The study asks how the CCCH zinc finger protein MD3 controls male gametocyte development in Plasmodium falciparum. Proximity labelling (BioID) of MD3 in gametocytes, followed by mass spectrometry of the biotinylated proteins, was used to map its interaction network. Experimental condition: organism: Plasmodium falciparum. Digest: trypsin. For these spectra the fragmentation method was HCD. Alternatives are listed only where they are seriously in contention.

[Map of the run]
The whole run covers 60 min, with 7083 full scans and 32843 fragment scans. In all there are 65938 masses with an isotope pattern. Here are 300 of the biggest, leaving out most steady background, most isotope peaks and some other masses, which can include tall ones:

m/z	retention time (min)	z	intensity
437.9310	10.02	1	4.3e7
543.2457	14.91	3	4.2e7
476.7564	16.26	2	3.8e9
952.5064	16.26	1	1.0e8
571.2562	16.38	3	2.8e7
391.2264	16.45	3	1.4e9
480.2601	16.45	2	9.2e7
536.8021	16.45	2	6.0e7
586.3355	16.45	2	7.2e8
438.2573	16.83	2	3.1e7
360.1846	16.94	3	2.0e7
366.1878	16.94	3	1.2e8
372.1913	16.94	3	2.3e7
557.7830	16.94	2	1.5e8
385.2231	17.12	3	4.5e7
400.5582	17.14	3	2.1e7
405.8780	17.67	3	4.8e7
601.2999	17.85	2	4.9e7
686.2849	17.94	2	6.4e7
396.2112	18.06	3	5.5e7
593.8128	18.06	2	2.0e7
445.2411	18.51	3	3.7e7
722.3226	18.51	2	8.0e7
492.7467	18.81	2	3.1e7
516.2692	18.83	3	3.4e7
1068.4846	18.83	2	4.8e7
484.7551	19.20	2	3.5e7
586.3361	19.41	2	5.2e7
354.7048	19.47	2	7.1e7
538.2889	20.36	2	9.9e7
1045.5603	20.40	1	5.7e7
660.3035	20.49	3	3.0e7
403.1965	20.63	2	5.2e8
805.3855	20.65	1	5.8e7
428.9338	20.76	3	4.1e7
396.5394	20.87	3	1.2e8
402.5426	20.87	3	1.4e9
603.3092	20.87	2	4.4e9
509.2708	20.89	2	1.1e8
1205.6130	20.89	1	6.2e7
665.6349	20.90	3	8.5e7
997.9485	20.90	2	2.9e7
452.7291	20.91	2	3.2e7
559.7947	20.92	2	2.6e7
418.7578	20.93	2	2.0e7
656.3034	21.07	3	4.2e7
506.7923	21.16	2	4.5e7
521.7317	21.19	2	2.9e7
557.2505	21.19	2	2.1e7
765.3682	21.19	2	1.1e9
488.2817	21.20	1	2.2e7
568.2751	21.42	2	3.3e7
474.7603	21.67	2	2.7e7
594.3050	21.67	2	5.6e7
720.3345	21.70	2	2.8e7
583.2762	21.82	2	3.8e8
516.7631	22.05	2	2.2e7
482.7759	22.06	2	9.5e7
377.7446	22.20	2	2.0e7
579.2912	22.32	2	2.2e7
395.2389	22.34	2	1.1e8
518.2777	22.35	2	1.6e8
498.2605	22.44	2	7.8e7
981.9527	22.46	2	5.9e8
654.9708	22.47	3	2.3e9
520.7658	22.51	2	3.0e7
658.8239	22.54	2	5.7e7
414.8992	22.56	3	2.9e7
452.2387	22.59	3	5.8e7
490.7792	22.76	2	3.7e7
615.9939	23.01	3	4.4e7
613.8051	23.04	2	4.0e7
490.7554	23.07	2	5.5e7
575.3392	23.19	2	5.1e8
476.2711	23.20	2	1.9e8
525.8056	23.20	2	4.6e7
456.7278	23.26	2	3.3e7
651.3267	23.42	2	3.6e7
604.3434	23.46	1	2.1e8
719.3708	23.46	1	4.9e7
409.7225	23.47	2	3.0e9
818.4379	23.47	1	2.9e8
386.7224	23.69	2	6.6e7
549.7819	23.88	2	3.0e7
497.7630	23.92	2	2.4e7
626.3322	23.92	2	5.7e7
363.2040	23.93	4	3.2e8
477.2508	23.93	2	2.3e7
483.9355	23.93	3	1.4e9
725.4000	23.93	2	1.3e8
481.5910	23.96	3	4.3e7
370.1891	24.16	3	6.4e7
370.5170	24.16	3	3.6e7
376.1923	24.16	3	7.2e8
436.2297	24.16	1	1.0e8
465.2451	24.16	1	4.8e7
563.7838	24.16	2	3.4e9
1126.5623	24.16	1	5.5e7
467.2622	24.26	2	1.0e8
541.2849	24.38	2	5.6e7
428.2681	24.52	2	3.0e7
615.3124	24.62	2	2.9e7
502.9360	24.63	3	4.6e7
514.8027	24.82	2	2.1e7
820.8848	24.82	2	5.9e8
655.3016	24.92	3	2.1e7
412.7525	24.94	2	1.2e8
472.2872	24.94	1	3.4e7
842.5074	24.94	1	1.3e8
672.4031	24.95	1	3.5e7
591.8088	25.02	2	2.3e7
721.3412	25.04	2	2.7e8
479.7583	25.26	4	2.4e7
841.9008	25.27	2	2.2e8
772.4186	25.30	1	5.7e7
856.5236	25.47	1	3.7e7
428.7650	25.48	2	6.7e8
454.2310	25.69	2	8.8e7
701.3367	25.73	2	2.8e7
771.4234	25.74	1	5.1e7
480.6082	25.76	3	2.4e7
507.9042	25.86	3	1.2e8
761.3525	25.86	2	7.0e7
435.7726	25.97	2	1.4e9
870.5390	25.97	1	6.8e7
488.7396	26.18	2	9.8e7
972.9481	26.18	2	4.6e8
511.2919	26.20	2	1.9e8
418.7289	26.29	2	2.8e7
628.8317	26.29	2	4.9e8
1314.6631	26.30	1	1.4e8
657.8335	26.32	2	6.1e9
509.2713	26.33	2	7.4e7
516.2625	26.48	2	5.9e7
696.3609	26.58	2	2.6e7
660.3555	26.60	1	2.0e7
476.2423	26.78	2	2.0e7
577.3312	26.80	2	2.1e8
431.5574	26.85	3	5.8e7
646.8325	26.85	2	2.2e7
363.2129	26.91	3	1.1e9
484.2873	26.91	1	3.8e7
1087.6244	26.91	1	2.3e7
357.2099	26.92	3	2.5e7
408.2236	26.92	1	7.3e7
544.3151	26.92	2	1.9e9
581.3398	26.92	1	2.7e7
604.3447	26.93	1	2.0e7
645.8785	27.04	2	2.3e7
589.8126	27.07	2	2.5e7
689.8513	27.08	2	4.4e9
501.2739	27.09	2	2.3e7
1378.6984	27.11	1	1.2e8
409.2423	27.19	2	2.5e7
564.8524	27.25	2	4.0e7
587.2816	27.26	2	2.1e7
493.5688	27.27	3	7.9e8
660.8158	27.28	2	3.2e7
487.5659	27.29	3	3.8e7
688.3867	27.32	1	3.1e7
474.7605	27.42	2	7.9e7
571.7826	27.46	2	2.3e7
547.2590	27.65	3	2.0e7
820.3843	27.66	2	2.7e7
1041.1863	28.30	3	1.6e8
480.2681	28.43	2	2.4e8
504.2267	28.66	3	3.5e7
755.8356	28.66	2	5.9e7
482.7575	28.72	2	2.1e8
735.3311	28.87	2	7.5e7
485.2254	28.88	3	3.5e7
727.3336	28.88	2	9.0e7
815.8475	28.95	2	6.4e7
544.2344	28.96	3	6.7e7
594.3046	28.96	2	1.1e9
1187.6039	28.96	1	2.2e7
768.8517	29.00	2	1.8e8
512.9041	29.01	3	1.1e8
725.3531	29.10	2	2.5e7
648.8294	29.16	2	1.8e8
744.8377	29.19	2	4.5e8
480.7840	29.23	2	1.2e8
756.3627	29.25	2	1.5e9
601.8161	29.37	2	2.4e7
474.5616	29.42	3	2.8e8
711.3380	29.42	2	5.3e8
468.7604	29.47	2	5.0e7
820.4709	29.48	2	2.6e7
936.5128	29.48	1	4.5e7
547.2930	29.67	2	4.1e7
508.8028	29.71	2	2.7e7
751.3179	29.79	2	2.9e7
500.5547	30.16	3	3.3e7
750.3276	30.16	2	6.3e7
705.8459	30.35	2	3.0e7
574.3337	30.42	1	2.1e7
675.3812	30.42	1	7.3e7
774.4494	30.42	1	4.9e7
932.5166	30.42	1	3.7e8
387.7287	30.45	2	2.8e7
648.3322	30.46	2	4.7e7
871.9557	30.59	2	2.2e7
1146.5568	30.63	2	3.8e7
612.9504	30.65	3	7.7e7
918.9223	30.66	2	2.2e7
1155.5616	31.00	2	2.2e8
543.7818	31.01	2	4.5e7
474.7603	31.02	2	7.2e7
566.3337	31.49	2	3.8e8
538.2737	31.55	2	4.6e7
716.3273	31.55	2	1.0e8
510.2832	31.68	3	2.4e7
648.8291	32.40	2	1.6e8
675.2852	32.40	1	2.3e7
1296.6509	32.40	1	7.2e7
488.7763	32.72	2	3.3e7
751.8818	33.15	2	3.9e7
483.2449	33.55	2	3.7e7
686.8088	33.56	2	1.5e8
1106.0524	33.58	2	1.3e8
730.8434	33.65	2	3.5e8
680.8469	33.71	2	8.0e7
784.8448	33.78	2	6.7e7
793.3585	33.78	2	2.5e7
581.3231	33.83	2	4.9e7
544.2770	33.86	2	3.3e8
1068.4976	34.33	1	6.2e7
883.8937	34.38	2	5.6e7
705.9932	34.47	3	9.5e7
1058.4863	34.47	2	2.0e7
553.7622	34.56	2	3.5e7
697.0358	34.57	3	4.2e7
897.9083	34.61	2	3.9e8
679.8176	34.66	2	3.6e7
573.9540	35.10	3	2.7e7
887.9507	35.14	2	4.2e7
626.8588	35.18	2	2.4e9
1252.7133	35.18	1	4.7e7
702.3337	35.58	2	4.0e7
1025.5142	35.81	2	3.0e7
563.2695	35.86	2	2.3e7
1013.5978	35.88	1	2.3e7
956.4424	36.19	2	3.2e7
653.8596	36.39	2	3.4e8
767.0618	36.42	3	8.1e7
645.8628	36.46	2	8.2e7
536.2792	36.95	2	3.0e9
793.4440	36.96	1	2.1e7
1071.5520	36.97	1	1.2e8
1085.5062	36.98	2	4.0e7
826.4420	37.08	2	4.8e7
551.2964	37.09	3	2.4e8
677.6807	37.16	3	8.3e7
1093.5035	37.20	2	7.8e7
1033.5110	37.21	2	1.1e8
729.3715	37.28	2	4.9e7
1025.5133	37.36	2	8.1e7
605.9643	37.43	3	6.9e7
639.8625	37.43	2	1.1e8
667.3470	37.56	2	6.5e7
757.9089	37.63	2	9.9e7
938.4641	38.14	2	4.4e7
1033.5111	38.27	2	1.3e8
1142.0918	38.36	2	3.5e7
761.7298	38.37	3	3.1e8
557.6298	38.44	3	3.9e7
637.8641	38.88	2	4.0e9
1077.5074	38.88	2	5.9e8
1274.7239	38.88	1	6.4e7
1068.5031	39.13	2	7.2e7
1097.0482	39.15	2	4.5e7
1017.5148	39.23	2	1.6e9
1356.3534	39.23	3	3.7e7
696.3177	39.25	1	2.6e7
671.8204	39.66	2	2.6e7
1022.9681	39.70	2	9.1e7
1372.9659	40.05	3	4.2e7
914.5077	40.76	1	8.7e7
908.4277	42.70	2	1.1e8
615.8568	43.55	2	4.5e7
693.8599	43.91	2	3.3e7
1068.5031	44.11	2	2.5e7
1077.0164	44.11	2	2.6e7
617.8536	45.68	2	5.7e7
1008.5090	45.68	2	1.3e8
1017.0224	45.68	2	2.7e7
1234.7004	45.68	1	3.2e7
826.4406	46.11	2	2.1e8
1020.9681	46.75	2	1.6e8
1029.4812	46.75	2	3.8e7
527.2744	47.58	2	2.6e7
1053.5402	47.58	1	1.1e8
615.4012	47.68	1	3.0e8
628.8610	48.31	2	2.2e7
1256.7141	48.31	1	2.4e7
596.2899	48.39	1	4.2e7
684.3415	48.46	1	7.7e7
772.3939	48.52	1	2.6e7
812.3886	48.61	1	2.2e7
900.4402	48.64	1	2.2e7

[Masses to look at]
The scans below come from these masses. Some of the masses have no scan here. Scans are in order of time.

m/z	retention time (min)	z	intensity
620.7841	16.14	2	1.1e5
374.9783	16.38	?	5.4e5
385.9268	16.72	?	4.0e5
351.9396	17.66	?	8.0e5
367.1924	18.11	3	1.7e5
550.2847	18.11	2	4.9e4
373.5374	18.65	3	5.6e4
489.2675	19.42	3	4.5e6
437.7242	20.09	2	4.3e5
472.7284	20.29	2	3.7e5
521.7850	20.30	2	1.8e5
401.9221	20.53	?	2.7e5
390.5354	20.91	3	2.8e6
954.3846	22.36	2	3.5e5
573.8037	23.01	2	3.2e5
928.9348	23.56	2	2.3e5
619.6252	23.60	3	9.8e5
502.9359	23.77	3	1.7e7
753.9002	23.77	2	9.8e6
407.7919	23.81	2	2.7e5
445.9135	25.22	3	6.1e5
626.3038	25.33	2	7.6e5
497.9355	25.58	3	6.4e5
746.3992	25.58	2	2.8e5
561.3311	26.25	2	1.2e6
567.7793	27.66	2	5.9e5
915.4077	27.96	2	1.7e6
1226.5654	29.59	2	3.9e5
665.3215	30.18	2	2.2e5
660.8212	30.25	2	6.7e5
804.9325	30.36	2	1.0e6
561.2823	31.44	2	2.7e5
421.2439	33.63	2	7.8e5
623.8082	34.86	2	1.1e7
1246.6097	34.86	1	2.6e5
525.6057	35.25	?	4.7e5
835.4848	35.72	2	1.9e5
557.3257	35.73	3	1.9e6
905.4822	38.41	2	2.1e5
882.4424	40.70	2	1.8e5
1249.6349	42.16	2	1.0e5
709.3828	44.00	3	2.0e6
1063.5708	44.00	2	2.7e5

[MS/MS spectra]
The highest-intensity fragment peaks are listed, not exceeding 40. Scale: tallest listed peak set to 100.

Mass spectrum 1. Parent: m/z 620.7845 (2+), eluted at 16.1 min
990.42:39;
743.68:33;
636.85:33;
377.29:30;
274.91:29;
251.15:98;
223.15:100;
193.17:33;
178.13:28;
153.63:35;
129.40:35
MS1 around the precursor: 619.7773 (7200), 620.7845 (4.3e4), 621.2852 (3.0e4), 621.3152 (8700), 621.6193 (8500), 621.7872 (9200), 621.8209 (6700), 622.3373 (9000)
Shortlist: {"HLPNEEENMK": "60%", "none of these": "40%"}
Interpreted peaks: 223.15 (a2+) | 251.15 (b2+) | 990.42 (y8+)

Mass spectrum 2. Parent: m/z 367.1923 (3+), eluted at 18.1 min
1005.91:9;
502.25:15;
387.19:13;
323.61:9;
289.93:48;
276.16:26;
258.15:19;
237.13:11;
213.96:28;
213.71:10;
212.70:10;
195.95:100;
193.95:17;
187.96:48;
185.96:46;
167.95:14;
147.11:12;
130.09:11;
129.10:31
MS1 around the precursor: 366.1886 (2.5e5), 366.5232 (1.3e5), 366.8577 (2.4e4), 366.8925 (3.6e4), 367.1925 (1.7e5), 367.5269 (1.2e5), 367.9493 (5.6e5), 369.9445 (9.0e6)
Shortlist: {"KEETPAAPEK": "85%", "none of these": "15%"}
Interpreted peaks: 129.10 (y1-H2O+) | 130.09 (y1-NH3+) | 147.11 (y1+) | 258.15 (b2+) | 276.16 (y2+) | 387.19 (b3+)

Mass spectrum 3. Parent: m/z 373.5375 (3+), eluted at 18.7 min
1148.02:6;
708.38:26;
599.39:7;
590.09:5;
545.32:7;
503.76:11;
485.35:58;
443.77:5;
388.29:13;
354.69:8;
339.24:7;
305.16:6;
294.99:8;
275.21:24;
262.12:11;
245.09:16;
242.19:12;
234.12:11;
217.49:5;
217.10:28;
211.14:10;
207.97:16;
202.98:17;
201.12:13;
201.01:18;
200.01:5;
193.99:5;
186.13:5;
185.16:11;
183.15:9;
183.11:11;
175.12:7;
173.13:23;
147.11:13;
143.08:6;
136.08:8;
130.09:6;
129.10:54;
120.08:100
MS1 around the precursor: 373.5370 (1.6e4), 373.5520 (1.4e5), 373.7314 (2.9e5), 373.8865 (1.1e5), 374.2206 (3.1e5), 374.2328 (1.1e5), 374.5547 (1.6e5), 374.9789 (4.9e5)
Shortlist: not identified

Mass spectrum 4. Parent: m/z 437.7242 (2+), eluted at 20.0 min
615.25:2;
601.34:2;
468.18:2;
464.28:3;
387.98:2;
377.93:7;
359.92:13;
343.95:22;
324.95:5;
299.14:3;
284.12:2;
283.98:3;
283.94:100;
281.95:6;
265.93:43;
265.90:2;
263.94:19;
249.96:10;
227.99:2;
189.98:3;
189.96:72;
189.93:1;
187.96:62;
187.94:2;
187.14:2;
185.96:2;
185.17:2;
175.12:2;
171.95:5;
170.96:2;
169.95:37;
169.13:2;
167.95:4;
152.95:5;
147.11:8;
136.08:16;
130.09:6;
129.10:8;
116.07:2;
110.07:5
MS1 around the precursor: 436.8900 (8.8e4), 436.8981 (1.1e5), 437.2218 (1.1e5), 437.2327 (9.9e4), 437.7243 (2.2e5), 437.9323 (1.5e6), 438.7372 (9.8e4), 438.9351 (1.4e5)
Shortlist: {"DSAHGFLK": "80%", "none of these": "20%"}
Interpreted peaks: 110.07 (Imm-H) | 129.10 (y1-H2O+) | 130.09 (y1-NH3+) | 147.11 (y1+) | 464.28 (y4+) | 468.18 (b5+) | 601.34 (y5+) | 615.25 (b6+)

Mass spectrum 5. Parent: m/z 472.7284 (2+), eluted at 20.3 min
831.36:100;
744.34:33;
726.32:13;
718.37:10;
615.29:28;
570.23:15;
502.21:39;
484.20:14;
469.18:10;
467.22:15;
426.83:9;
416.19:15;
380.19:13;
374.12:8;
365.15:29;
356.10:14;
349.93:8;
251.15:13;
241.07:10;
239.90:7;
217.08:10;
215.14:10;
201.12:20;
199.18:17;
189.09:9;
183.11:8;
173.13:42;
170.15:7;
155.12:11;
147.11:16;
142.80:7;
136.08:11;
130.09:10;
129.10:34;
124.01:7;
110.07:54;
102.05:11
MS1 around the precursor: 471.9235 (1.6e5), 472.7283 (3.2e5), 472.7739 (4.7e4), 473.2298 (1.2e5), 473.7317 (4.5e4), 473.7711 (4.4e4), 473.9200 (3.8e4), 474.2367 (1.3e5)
Shortlist: {"LSELHCDK": "99%"}
Interpreted peaks: 102.05 (Imm-E) | 110.07 (Imm-H) | 129.10 (y1-H2O+) | 130.09 (y1-NH3+) | 147.11 (y1+) | 173.13 (a2+) | 183.11 (b2-H2O+) | 189.09 (int SE-CO) | 201.12 (b2+) | 217.08 (int SE) | 241.07 (int HC) | 251.15 (int LH) | 356.10 (int HCD) | 365.15 (y3+) | 380.19 (int ELH) | 416.19 (y7++) | 467.22 (int SELH) | 469.18 (int LHCD) | 484.20 (y4-H2O+) | 502.21 (y4+) | 615.29 (y5+) | 726.32 (y6-H2O+) | 744.34 (y6+) | 831.36 (y7+)

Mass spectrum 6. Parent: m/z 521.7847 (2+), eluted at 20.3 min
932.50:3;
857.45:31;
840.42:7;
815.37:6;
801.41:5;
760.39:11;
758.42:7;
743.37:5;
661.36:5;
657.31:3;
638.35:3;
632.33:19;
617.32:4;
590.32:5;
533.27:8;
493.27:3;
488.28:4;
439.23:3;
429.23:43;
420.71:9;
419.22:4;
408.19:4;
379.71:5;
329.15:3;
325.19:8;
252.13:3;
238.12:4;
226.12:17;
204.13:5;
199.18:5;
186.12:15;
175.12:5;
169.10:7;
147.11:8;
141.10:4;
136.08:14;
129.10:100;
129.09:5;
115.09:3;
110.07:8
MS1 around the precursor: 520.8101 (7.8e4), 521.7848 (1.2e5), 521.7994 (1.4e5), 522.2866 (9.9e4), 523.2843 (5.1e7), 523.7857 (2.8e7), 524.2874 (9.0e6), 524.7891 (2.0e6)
Shortlist: {"GKPQVNTNGK": "99%"}
Interpreted peaks: 129.10 (y1-H2O+) | 147.11 (y1+) | 169.10 (b2-NH3+) | 186.12 (b2+) | 204.13 (y2+) | 226.12 (int PQ) | 325.19 (int PQV) | 419.22 (y4+) | 420.71 (y8-NH3++) | 429.23 (y8++) | 439.23 (int PQVN) | 493.27 (y9++) | 533.27 (y5+) | 632.33 (y6+) | 743.37 (y7-NH3+) | 760.39 (y7+) | 840.42 (y8-NH3+) | 857.45 (y8+)

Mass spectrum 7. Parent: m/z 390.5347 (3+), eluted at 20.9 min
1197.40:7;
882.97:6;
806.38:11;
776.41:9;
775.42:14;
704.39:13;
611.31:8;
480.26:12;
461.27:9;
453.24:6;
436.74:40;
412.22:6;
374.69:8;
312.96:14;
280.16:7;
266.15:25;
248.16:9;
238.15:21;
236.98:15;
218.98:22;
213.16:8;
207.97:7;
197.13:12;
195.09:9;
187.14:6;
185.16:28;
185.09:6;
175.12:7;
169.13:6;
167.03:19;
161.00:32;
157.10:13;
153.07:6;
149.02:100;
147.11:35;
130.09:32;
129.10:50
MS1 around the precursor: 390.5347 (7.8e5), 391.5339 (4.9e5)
Shortlist: no reliable match

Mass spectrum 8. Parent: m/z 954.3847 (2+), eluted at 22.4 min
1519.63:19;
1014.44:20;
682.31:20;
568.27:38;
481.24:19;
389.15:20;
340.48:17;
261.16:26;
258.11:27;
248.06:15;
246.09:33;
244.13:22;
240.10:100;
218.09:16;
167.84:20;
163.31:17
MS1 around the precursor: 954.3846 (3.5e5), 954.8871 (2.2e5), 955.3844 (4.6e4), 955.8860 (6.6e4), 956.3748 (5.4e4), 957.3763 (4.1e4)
Shortlist: {"(ac)-TNMNYNNSNMNSGYNK": "90%"}
Interpreted peaks: 240.10 (b2-H2O+) | 244.13 (y2-NH3+) | 246.09 (int NM) | 258.11 (b2+) | 261.16 (y2+) | 389.15 (b3+) | 481.24 (y4+) | 568.27 (y5+) | 682.31 (y6+) | 1014.44 (y9+) | 1519.63 (y13+)

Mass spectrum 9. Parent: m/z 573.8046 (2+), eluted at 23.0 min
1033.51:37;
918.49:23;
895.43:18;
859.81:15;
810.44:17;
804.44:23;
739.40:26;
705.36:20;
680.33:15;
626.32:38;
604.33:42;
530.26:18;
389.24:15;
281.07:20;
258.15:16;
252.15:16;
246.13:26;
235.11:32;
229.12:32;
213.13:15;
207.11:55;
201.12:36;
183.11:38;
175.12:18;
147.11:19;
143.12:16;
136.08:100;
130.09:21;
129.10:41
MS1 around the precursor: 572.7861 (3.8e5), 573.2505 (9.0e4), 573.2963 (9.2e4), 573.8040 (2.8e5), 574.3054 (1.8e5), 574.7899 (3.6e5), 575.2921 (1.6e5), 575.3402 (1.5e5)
Shortlist: {"LDNSINTLEK": "99%"}
Interpreted peaks: 129.10 (y1-H2O+) | 130.09 (y1-NH3+) | 147.11 (y1+) | 201.12 (a2+) | 229.12 (b2+) | 258.15 (y2-H2O+) | 389.24 (y3+) | 604.33 (y5+) | 804.44 (y7+) | 918.49 (y8+) | 1033.51 (y9+)

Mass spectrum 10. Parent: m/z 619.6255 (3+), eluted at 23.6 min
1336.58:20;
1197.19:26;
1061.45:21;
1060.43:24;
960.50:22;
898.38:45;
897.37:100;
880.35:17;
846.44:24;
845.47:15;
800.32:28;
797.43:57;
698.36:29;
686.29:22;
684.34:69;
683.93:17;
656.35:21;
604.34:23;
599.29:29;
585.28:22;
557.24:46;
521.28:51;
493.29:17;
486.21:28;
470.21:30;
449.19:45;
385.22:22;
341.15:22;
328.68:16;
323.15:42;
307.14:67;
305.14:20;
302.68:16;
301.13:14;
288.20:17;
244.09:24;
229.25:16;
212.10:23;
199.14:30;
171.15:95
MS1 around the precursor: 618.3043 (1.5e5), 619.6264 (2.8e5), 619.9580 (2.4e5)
Shortlist: {"VVANHYIYPNESYC(cam)K": "99%"}
Interpreted peaks: 171.15 (a2+) | 199.14 (b2+) | 212.10 (int PN) | 244.09 (int NE) | 301.13 (int HY) | 307.14 (y2+) | 323.15 (int ANH) | 341.15 (int PNE) | 449.19 (y7++) | 470.21 (y3+) | 486.21 (int ANHY) | 521.28 (b5+) | 557.24 (y4+) | 656.35 (a6+) | 684.34 (b6+) | 686.29 (y5+) | 797.43 (b7+) | 800.32 (y6+) | 880.35 (y7-NH3+) | 897.37 (y7+) | 960.50 (b8+) | 1060.43 (y8+) | 1336.58 (y10+)

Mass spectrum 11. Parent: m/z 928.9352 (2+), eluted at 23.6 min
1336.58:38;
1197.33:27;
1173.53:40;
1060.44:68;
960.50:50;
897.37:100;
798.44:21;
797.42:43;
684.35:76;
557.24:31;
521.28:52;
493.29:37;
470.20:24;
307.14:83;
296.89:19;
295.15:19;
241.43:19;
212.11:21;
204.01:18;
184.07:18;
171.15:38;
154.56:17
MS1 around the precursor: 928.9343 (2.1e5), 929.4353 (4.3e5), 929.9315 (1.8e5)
Same neutral mass as scan 10, at another charge and at about the same time. Recurring here: scan 10's b7+, b8+, y2+, y3+, y4+, y7+, y8+ and y10+.
Shortlist: {"VVANHYIYPNESYC(cam)K": "99%"}
Interpreted peaks: 171.15 (a2+) | 307.14 (y2+) | 470.20 (y3+) | 493.29 (a5+) | 521.28 (b5+) | 557.24 (y4+) | 684.35 (b6+) | 797.42 (b7+) | 897.37 (y7+) | 960.50 (b8+) | 1060.44 (y8+) | 1173.53 (y9+) | 1336.58 (y10+)

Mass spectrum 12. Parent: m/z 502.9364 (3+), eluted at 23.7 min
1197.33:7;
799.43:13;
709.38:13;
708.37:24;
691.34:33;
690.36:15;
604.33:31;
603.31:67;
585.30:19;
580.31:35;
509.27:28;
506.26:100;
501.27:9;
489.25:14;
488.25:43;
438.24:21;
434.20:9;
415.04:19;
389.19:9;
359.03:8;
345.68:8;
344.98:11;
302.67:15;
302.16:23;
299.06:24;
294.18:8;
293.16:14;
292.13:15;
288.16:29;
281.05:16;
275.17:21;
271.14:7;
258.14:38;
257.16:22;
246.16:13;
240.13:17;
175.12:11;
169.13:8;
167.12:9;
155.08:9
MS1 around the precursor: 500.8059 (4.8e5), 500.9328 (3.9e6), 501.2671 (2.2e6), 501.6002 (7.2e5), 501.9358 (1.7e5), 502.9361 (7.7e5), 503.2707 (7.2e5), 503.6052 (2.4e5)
Shortlist: {"KEFTPPVQAAYQK": "99%"}
Interpreted peaks: 240.13 (b2-H2O+) | 257.16 (y2-H2O+) | 258.14 (b2+) | 271.14 (int QAA) | 275.17 (y2+) | 292.13 (int YQ) | 293.16 (b5-H2O++) | 294.18 (int PPV) | 302.16 (b5++) | 438.24 (y3+) | 488.25 (b4-H2O+) | 501.27 (y9++) | 506.26 (b4+) | 509.27 (y4+) | 580.31 (y5+) | 585.30 (b5-H2O+) | 603.31 (b5+) | 691.34 (y6-NH3+) | 708.37 (y6+) | 799.43 (b7+)

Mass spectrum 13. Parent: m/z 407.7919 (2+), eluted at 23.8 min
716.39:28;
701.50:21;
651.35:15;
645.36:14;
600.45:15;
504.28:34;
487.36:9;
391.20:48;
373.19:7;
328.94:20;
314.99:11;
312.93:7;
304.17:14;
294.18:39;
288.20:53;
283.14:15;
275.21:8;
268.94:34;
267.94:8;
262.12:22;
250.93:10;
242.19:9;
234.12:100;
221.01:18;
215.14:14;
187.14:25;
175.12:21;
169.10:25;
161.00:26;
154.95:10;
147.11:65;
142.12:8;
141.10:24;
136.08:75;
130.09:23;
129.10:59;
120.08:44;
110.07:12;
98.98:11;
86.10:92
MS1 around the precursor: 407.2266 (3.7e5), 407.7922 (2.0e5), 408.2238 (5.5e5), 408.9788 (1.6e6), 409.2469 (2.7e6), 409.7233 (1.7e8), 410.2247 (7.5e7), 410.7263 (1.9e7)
Shortlist: {"ITIVLKK": "98%"}
Interpreted peaks: 86.10 (Imm-L/I) | 129.10 (y1-H2O+) | 130.09 (y1-NH3+) | 147.11 (y1+) | 187.14 (a2+) | 215.14 (b2+) | 275.21 (y2+) | 487.36 (y4+) | 600.45 (y5+) | 701.50 (y6+)

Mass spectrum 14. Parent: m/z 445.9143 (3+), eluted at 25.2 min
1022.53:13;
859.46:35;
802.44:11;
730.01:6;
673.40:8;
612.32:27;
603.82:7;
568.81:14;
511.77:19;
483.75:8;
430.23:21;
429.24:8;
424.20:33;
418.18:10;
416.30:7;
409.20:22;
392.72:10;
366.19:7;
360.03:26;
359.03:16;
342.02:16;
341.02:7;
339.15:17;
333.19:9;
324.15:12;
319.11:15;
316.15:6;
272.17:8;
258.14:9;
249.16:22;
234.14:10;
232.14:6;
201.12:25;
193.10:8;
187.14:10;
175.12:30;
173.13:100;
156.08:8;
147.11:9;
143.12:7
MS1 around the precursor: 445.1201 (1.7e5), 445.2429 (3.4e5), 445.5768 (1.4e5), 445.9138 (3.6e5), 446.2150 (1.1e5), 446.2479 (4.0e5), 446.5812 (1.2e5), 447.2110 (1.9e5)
Shortlist: {"SLLYGEEQLKR": "99%"}
Interpreted peaks: 173.13 (a2+) | 175.12 (y1+) | 201.12 (b2+) | 392.72 (y6-H2O++) | 416.30 (y3+) | 430.23 (y7++) | 511.77 (y8++) | 673.40 (y5+) | 802.44 (y6+) | 859.46 (y7+) | 1022.53 (y8+)

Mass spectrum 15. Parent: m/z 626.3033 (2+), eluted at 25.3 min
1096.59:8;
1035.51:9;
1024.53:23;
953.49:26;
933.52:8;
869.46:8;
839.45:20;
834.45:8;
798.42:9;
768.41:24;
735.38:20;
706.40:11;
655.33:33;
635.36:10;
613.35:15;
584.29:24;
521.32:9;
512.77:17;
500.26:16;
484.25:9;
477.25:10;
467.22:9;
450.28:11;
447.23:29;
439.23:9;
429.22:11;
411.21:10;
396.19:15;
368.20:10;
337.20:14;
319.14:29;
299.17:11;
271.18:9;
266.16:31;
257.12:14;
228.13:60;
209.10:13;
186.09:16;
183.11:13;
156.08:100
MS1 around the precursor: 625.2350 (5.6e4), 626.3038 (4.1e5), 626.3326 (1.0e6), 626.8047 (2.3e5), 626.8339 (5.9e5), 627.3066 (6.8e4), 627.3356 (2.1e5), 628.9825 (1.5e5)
Shortlist: {"DTSNVMNITTR": "90%"}
Interpreted peaks: 735.38 (y6+) | 834.45 (y7+) | 1035.51 (y9+)

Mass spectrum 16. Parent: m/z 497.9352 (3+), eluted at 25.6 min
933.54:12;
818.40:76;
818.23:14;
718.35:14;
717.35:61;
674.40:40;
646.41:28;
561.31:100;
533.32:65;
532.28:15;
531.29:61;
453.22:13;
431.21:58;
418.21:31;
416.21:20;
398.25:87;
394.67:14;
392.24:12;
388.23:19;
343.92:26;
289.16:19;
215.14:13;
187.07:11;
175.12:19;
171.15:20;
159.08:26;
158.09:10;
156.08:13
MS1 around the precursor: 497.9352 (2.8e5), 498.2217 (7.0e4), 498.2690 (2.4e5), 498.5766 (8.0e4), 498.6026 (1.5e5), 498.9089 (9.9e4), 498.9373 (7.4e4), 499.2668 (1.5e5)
Shortlist: {"RLQYITGEIENR": "99%"}
Interpreted peaks: 158.09 (y1-NH3+) | 159.08 (int TG) | 175.12 (y1+) | 187.07 (int GE) | 215.14 (int IT) | 289.16 (y2+) | 388.23 (b6++) | 398.25 (b3+) | 418.21 (y3+) | 531.29 (y4+) | 533.32 (a4+) | 561.31 (b4+) | 646.41 (a5+) | 674.40 (b5+) | 717.35 (y6+) | 818.40 (y7+)

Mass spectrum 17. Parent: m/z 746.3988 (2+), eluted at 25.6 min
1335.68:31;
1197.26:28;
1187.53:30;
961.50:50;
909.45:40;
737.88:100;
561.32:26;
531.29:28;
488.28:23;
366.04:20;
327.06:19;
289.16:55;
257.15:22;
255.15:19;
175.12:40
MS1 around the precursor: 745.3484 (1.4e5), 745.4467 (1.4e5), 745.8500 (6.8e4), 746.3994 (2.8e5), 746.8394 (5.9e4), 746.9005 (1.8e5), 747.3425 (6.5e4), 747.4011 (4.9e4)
The same neutral mass as scan 16, at another charge and at about the same time. Shared peaks include that scan's b4+, y1+, y2+ and y4+.
Shortlist: {"RLQYITGEIENR": "90%"}
Interpreted peaks: 175.12 (y1+) | 289.16 (y2+) | 531.29 (y4+) | 561.32 (b4+) | 737.88 (precursor-NH3++) | 961.50 (b8+) | 1335.68 (y11+)

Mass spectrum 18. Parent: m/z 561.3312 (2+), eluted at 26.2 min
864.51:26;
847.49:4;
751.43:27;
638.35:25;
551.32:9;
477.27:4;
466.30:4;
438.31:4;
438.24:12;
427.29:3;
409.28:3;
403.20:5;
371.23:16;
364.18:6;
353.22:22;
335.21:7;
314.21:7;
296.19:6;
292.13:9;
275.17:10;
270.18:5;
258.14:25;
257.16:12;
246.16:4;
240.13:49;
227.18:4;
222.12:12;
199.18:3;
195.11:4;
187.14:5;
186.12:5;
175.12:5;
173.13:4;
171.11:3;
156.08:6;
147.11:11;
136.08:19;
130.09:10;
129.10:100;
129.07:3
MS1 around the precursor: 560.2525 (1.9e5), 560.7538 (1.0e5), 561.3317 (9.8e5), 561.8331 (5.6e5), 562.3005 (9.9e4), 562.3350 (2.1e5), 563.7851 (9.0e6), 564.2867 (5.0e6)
Shortlist: {"EKLLSLYQK": "99%"}
Interpreted peaks: 129.10 (y1-H2O+) | 130.09 (y1-NH3+) | 136.08 (Imm-Y) | 147.11 (y1+) | 199.18 (int LL-CO) | 227.18 (int LL) | 240.13 (b2-H2O+) | 257.16 (y2-H2O+) | 258.14 (b2+) | 275.17 (y2+) | 292.13 (int YQ) | 296.19 (int LLS-H2O) | 314.21 (int LLS) | 353.22 (b3-H2O+) | 364.18 (int SLY) | 371.23 (b3+) | 427.29 (int LLSL) | 438.24 (y3+) | 466.30 (b4-H2O+) | 477.27 (int LSLY) | 551.32 (y4+) | 638.35 (y5+) | 751.43 (y6+) | 847.49 (b7+) | 864.51 (y7+)

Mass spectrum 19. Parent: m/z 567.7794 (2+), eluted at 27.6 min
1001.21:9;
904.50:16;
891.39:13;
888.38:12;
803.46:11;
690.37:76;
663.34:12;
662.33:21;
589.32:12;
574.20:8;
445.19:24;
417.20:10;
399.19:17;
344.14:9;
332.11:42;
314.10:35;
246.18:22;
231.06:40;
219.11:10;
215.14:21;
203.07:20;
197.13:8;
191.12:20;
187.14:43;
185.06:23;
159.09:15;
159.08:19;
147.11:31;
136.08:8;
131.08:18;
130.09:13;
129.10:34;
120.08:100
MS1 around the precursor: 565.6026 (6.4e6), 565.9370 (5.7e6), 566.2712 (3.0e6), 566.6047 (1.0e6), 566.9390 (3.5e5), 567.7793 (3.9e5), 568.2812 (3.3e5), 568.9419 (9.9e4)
Shortlist: {"DDTITDDIVK": "99%"}
Interpreted peaks: 129.10 (y1-H2O+) | 130.09 (y1-NH3+) | 147.11 (y1+) | 187.14 (int TI-CO) | 197.13 (int TI-H2O) | 203.07 (a2+) | 215.14 (int TI) | 231.06 (b2+) | 246.18 (y2+) | 314.10 (b3-H2O+) | 332.11 (b3+) | 344.14 (int DDI) | 417.20 (a4+) | 445.19 (b4+) | 589.32 (y5+) | 690.37 (y6+) | 803.46 (y7+) | 904.50 (y8+)

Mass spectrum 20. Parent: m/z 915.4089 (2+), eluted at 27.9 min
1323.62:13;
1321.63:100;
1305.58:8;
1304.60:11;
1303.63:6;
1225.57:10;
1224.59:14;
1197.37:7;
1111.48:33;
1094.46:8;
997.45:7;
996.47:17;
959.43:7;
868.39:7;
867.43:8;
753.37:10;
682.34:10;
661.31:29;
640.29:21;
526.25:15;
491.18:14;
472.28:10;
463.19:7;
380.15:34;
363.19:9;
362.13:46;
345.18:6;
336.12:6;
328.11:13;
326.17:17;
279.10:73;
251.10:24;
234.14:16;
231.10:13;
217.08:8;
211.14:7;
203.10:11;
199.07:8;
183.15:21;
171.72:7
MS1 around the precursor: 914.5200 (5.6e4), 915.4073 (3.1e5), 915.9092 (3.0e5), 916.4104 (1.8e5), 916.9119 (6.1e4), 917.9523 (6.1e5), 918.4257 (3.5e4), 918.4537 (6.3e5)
Shortlist: {"YDTEPLDENLNYESK": "99%"}
Interpreted peaks: 183.15 (int PL-CO) | 199.07 (int DT-H2O) | 203.10 (int TE-CO) | 211.14 (int PL) | 217.08 (int DT) | 231.10 (int TE) | 234.14 (y2+) | 251.10 (a2+) | 279.10 (b2+) | 326.17 (int PLD) | 345.18 (y3-H2O+) | 362.13 (b3-H2O+) | 363.19 (y3+) | 380.15 (b3+) | 491.18 (b4-H2O+) | 526.25 (y4+) | 640.29 (y5+) | 661.31 (y11++) | 682.34 (int PLDENL) | 753.37 (y6+) | 867.43 (y7+) | 996.47 (y8+) | 1094.46 (y9-NH3+) | 1111.48 (y9+) | 1224.59 (y10+) | 1303.63 (y11-H2O+) | 1304.60 (y11-NH3+) | 1321.63 (y11+)

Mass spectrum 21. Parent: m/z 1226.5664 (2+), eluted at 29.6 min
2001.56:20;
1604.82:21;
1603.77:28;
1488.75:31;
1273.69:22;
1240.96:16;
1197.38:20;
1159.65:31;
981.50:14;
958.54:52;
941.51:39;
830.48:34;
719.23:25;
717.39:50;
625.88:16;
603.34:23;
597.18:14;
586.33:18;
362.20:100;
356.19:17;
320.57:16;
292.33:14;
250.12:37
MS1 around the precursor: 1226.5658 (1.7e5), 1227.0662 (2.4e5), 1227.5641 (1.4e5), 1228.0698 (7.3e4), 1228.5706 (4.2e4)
Shortlist: {"NYDNNDLDDTNSIQLNQISQK": "90%"}
Interpreted peaks: 250.12 (a2+) | 362.20 (y3+) | 586.33 (y5-NH3+) | 603.34 (y5+) | 717.39 (y6+) | 719.23 (b6-NH3+) | 830.48 (y7+) | 941.51 (y8-NH3+) | 958.54 (y8+) | 1488.75 (y13+) | 1603.77 (y14+)

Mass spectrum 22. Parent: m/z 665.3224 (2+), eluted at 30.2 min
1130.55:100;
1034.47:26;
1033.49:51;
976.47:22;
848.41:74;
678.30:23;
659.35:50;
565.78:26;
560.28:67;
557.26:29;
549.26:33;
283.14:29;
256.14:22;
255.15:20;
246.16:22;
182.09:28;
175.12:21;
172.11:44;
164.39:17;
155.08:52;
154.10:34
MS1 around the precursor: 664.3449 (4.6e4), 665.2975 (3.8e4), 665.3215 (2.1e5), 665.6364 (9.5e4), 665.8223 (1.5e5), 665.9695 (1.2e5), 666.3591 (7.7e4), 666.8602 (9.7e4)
Shortlist: {"QAPGQGLEWMGR": "99%"}
Interpreted peaks: 155.08 (int PG) | 172.11 (a2+) | 175.12 (y1+) | 182.09 (b2-H2O+) | 283.14 (int PGQ) | 549.26 (y4+) | 557.26 (y10-NH3++) | 565.78 (y10++) | 678.30 (y5+) | 848.41 (y7+) | 976.47 (y8+) | 1033.49 (y9+) | 1130.55 (y10+)

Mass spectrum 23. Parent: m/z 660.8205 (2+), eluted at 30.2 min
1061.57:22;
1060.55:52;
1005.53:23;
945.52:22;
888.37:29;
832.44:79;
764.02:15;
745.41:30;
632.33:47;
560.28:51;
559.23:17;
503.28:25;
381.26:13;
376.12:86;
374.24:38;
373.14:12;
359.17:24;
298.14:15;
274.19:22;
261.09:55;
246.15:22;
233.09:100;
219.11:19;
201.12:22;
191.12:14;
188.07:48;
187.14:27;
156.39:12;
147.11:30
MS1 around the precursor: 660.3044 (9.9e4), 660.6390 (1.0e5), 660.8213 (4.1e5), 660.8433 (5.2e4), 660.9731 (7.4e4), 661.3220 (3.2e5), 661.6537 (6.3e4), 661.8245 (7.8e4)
Shortlist: {"MEDLSIEENLK": "99%"}
Interpreted peaks: 147.11 (y1+) | 201.12 (int LS) | 233.09 (a2+) | 261.09 (b2+) | 373.14 (int EEN) | 374.24 (y3+) | 376.12 (b3+) | 503.28 (y4+) | 632.33 (y5+) | 745.41 (y6+) | 832.44 (y7+) | 945.52 (y8+) | 1060.55 (y9+)

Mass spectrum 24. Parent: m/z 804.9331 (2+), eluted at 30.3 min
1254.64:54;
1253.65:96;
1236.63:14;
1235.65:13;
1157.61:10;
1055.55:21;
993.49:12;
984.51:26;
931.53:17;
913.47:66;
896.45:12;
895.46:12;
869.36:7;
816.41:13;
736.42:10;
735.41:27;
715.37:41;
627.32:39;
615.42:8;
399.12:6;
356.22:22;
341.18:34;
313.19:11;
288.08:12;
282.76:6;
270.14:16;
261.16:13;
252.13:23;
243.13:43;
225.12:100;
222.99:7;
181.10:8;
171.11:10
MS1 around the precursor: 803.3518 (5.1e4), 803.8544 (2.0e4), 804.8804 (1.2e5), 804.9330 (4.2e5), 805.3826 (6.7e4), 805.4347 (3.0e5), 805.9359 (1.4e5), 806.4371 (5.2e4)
Shortlist: {"(ac)-SLLPTAAPTPNKDNK": "99%"}
Interpreted peaks: 225.12 (b2-H2O+) | 243.13 (b2+) | 252.13 (int PTA-H2O) | 261.16 (y2+) | 270.14 (int PTA) | 341.18 (int PTAA) | 356.22 (b3+) | 627.32 (y12++) | 715.37 (y6+) | 816.41 (y7+) | 895.46 (y8-H2O+) | 896.45 (y8-NH3+) | 913.47 (y8+) | 984.51 (y9+) | 1055.55 (y10+) | 1253.65 (y12+)

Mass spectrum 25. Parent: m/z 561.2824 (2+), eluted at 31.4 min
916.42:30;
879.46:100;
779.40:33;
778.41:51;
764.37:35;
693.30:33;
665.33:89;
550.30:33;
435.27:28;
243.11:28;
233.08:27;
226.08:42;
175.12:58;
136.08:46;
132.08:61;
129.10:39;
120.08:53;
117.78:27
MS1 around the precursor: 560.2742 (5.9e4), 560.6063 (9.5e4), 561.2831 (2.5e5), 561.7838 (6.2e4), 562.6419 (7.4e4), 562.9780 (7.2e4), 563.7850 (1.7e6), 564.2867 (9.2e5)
Shortlist: {"NQTLDDFIR": "99%"}
Interpreted peaks: 120.08 (Imm-F) | 175.12 (y1+) | 226.08 (b2-NH3+) | 243.11 (b2+) | 435.27 (y3+) | 550.30 (y4+) | 665.33 (y5+) | 778.41 (y6+) | 879.46 (y7+)

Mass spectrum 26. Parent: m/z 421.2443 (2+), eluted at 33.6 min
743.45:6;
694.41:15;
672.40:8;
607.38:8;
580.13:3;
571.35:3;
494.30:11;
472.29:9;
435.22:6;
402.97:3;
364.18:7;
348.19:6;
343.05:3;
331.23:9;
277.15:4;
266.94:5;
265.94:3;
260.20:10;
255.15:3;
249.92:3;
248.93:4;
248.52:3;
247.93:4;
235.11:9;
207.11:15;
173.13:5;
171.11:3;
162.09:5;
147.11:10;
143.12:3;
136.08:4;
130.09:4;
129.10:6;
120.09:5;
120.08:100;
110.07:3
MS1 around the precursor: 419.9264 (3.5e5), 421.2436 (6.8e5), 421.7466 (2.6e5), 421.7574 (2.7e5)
Shortlist: {"FSIYALK": "99%"}
Interpreted peaks: 120.08 (Imm-F) | 129.10 (y1-H2O+) | 130.09 (y1-NH3+) | 136.08 (Imm-Y) | 147.11 (y1+) | 207.11 (a2+) | 235.11 (b2+) | 260.20 (y2+) | 277.15 (int IY) | 331.23 (y3+) | 348.19 (b3+) | 364.18 (int SIY) | 435.22 (int SIYA) | 494.30 (y4+) | 607.38 (y5+) | 694.41 (y6+)

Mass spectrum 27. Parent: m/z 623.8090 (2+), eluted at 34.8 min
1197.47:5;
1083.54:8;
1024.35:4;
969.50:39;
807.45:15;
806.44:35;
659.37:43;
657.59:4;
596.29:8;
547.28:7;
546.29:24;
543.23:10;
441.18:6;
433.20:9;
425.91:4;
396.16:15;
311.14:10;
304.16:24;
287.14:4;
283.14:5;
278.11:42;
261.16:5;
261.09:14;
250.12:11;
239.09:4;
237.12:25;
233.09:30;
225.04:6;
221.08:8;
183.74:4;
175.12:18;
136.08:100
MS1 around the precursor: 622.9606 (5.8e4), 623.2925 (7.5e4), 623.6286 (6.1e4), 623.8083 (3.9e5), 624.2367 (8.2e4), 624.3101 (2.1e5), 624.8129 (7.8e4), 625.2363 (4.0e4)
Shortlist: {"YNYFLIEER": "99%"}
Interpreted peaks: 136.08 (Imm-Y) | 175.12 (y1+) | 250.12 (a2+) | 261.09 (b2-NH3+) | 261.16 (int FL) | 278.11 (b2+) | 283.14 (int YF-CO) | 287.14 (y2-NH3+) | 304.16 (y2+) | 311.14 (int YF) | 433.20 (y3+) | 441.18 (b3+) | 546.29 (y4+) | 659.37 (y5+) | 806.44 (y6+) | 969.50 (y7+) | 1083.54 (y8+)

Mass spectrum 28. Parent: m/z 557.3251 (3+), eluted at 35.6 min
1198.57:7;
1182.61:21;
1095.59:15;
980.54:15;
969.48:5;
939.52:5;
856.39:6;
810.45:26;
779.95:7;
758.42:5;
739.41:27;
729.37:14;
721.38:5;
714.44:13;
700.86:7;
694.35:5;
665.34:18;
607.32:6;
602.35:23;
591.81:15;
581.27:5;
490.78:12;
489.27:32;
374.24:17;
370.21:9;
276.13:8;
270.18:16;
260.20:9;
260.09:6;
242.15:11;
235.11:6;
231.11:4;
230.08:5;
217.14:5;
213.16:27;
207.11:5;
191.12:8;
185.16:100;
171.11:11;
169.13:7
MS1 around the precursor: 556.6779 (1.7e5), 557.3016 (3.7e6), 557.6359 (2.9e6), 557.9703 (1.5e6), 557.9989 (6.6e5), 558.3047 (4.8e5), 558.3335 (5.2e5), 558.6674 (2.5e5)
Shortlist: {"LKKLYTSPHIDINK": "90%"}
Interpreted peaks: 370.21 (y6++) | 374.24 (y3+) | 489.27 (y4+) | 602.35 (y5+) | 739.41 (y6+)

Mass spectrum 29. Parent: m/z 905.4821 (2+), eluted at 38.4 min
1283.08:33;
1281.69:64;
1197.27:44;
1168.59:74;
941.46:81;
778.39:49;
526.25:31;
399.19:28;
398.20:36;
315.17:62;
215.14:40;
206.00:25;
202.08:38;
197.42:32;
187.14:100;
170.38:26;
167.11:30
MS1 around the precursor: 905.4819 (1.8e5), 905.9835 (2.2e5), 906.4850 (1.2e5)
Shortlist: {"TISNLLNIYTSQESVK": "90%"}
Interpreted peaks: 187.14 (a2+) | 202.08 (int SN) | 215.14 (b2+) | 398.20 (b4-H2O+) | 399.19 (b4-NH3+) | 778.39 (y7+) | 941.46 (y8+) | 1168.59 (y10+) | 1281.69 (y11+)

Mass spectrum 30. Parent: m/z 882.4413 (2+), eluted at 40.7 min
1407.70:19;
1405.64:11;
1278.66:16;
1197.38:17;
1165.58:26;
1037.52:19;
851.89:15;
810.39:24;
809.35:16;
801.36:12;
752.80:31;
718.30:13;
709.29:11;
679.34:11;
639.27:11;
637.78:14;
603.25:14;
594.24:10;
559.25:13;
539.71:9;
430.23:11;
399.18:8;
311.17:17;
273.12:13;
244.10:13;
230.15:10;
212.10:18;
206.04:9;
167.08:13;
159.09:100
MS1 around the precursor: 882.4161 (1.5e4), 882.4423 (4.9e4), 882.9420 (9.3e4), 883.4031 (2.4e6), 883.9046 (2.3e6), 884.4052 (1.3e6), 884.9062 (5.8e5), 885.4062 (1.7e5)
Shortlist: {"ENIELQNIMNNYIR": "99%"}
Interpreted peaks: 244.10 (b2+) | 679.34 (y5+) | 810.39 (y6+) | 1037.52 (y8+) | 1165.58 (y9+) | 1278.66 (y10+) | 1407.70 (y11+)

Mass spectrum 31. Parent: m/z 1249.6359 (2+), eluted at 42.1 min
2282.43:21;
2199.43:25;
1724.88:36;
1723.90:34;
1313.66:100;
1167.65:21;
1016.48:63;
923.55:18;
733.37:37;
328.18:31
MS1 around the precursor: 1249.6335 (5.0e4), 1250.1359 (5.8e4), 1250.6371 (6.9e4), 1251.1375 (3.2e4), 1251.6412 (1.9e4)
Shortlist: {"DIVMTQSPLSLPVTPGEPASISCR": "60%", "none of these": "40%"}
Interpreted peaks: 328.18 (b3+) | 733.37 (y7+) | 1016.48 (y10+) | 1313.66 (y13+) | 1723.90 (y17+)

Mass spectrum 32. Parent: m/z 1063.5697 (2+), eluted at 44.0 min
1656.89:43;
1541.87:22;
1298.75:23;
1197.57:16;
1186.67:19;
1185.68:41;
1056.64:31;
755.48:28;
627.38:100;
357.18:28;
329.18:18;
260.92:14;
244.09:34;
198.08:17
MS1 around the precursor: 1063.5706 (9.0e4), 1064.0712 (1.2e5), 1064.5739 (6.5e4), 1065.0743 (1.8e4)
Shortlist: {"AGDLLDENLESTLKPLLER": "99%"}
Interpreted peaks: 244.09 (b3+) | 357.18 (b4+) | 627.38 (y5+) | 755.48 (y6+) | 1056.64 (y9+) | 1185.68 (y10+) | 1541.87 (y13+) | 1656.89 (y14+)

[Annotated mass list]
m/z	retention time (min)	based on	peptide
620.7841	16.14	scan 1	HLPNEEENMK (uncertain)
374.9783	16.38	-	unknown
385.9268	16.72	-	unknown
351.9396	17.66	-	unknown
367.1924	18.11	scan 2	KEETPAAPEK
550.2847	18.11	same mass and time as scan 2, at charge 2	KEETPAAPEK
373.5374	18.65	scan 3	unknown
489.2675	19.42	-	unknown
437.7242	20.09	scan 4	DSAHGFLK (uncertain)
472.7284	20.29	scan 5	LSELHCDK
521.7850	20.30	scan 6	GKPQVNTNGK
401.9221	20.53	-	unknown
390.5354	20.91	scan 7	unknown
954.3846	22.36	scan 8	(ac)-TNMNYNNSNMNSGYNK
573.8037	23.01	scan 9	LDNSINTLEK
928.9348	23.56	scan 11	VVANHYIYPNESYC(cam)K
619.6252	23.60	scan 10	VVANHYIYPNESYC(cam)K
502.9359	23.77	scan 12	KEFTPPVQAAYQK
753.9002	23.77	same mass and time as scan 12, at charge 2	KEFTPPVQAAYQK
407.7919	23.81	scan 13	ITIVLKK
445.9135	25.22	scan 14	SLLYGEEQLKR
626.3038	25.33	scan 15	DTSNVMNITTR
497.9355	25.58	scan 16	RLQYITGEIENR
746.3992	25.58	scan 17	RLQYITGEIENR
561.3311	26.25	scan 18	EKLLSLYQK
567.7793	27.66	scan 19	DDTITDDIVK
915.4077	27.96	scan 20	YDTEPLDENLNYESK
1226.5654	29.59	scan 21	NYDNNDLDDTNSIQLNQISQK
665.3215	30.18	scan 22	QAPGQGLEWMGR
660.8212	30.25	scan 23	MEDLSIEENLK
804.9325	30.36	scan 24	(ac)-SLLPTAAPTPNKDNK
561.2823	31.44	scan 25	NQTLDDFIR
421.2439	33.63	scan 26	FSIYALK
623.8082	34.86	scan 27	YNYFLIEER
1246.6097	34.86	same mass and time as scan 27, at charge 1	YNYFLIEER
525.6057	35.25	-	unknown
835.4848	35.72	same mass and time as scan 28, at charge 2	LKKLYTSPHIDINK
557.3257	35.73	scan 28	LKKLYTSPHIDINK
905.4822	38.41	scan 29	TISNLLNIYTSQESVK
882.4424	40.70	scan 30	ENIELQNIMNNYIR
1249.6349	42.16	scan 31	DIVMTQSPLSLPVTPGEPASISCR (uncertain)
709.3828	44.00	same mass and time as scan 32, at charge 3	AGDLLDENLESTLKPLLER
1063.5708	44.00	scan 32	AGDLLDENLESTLKPLLER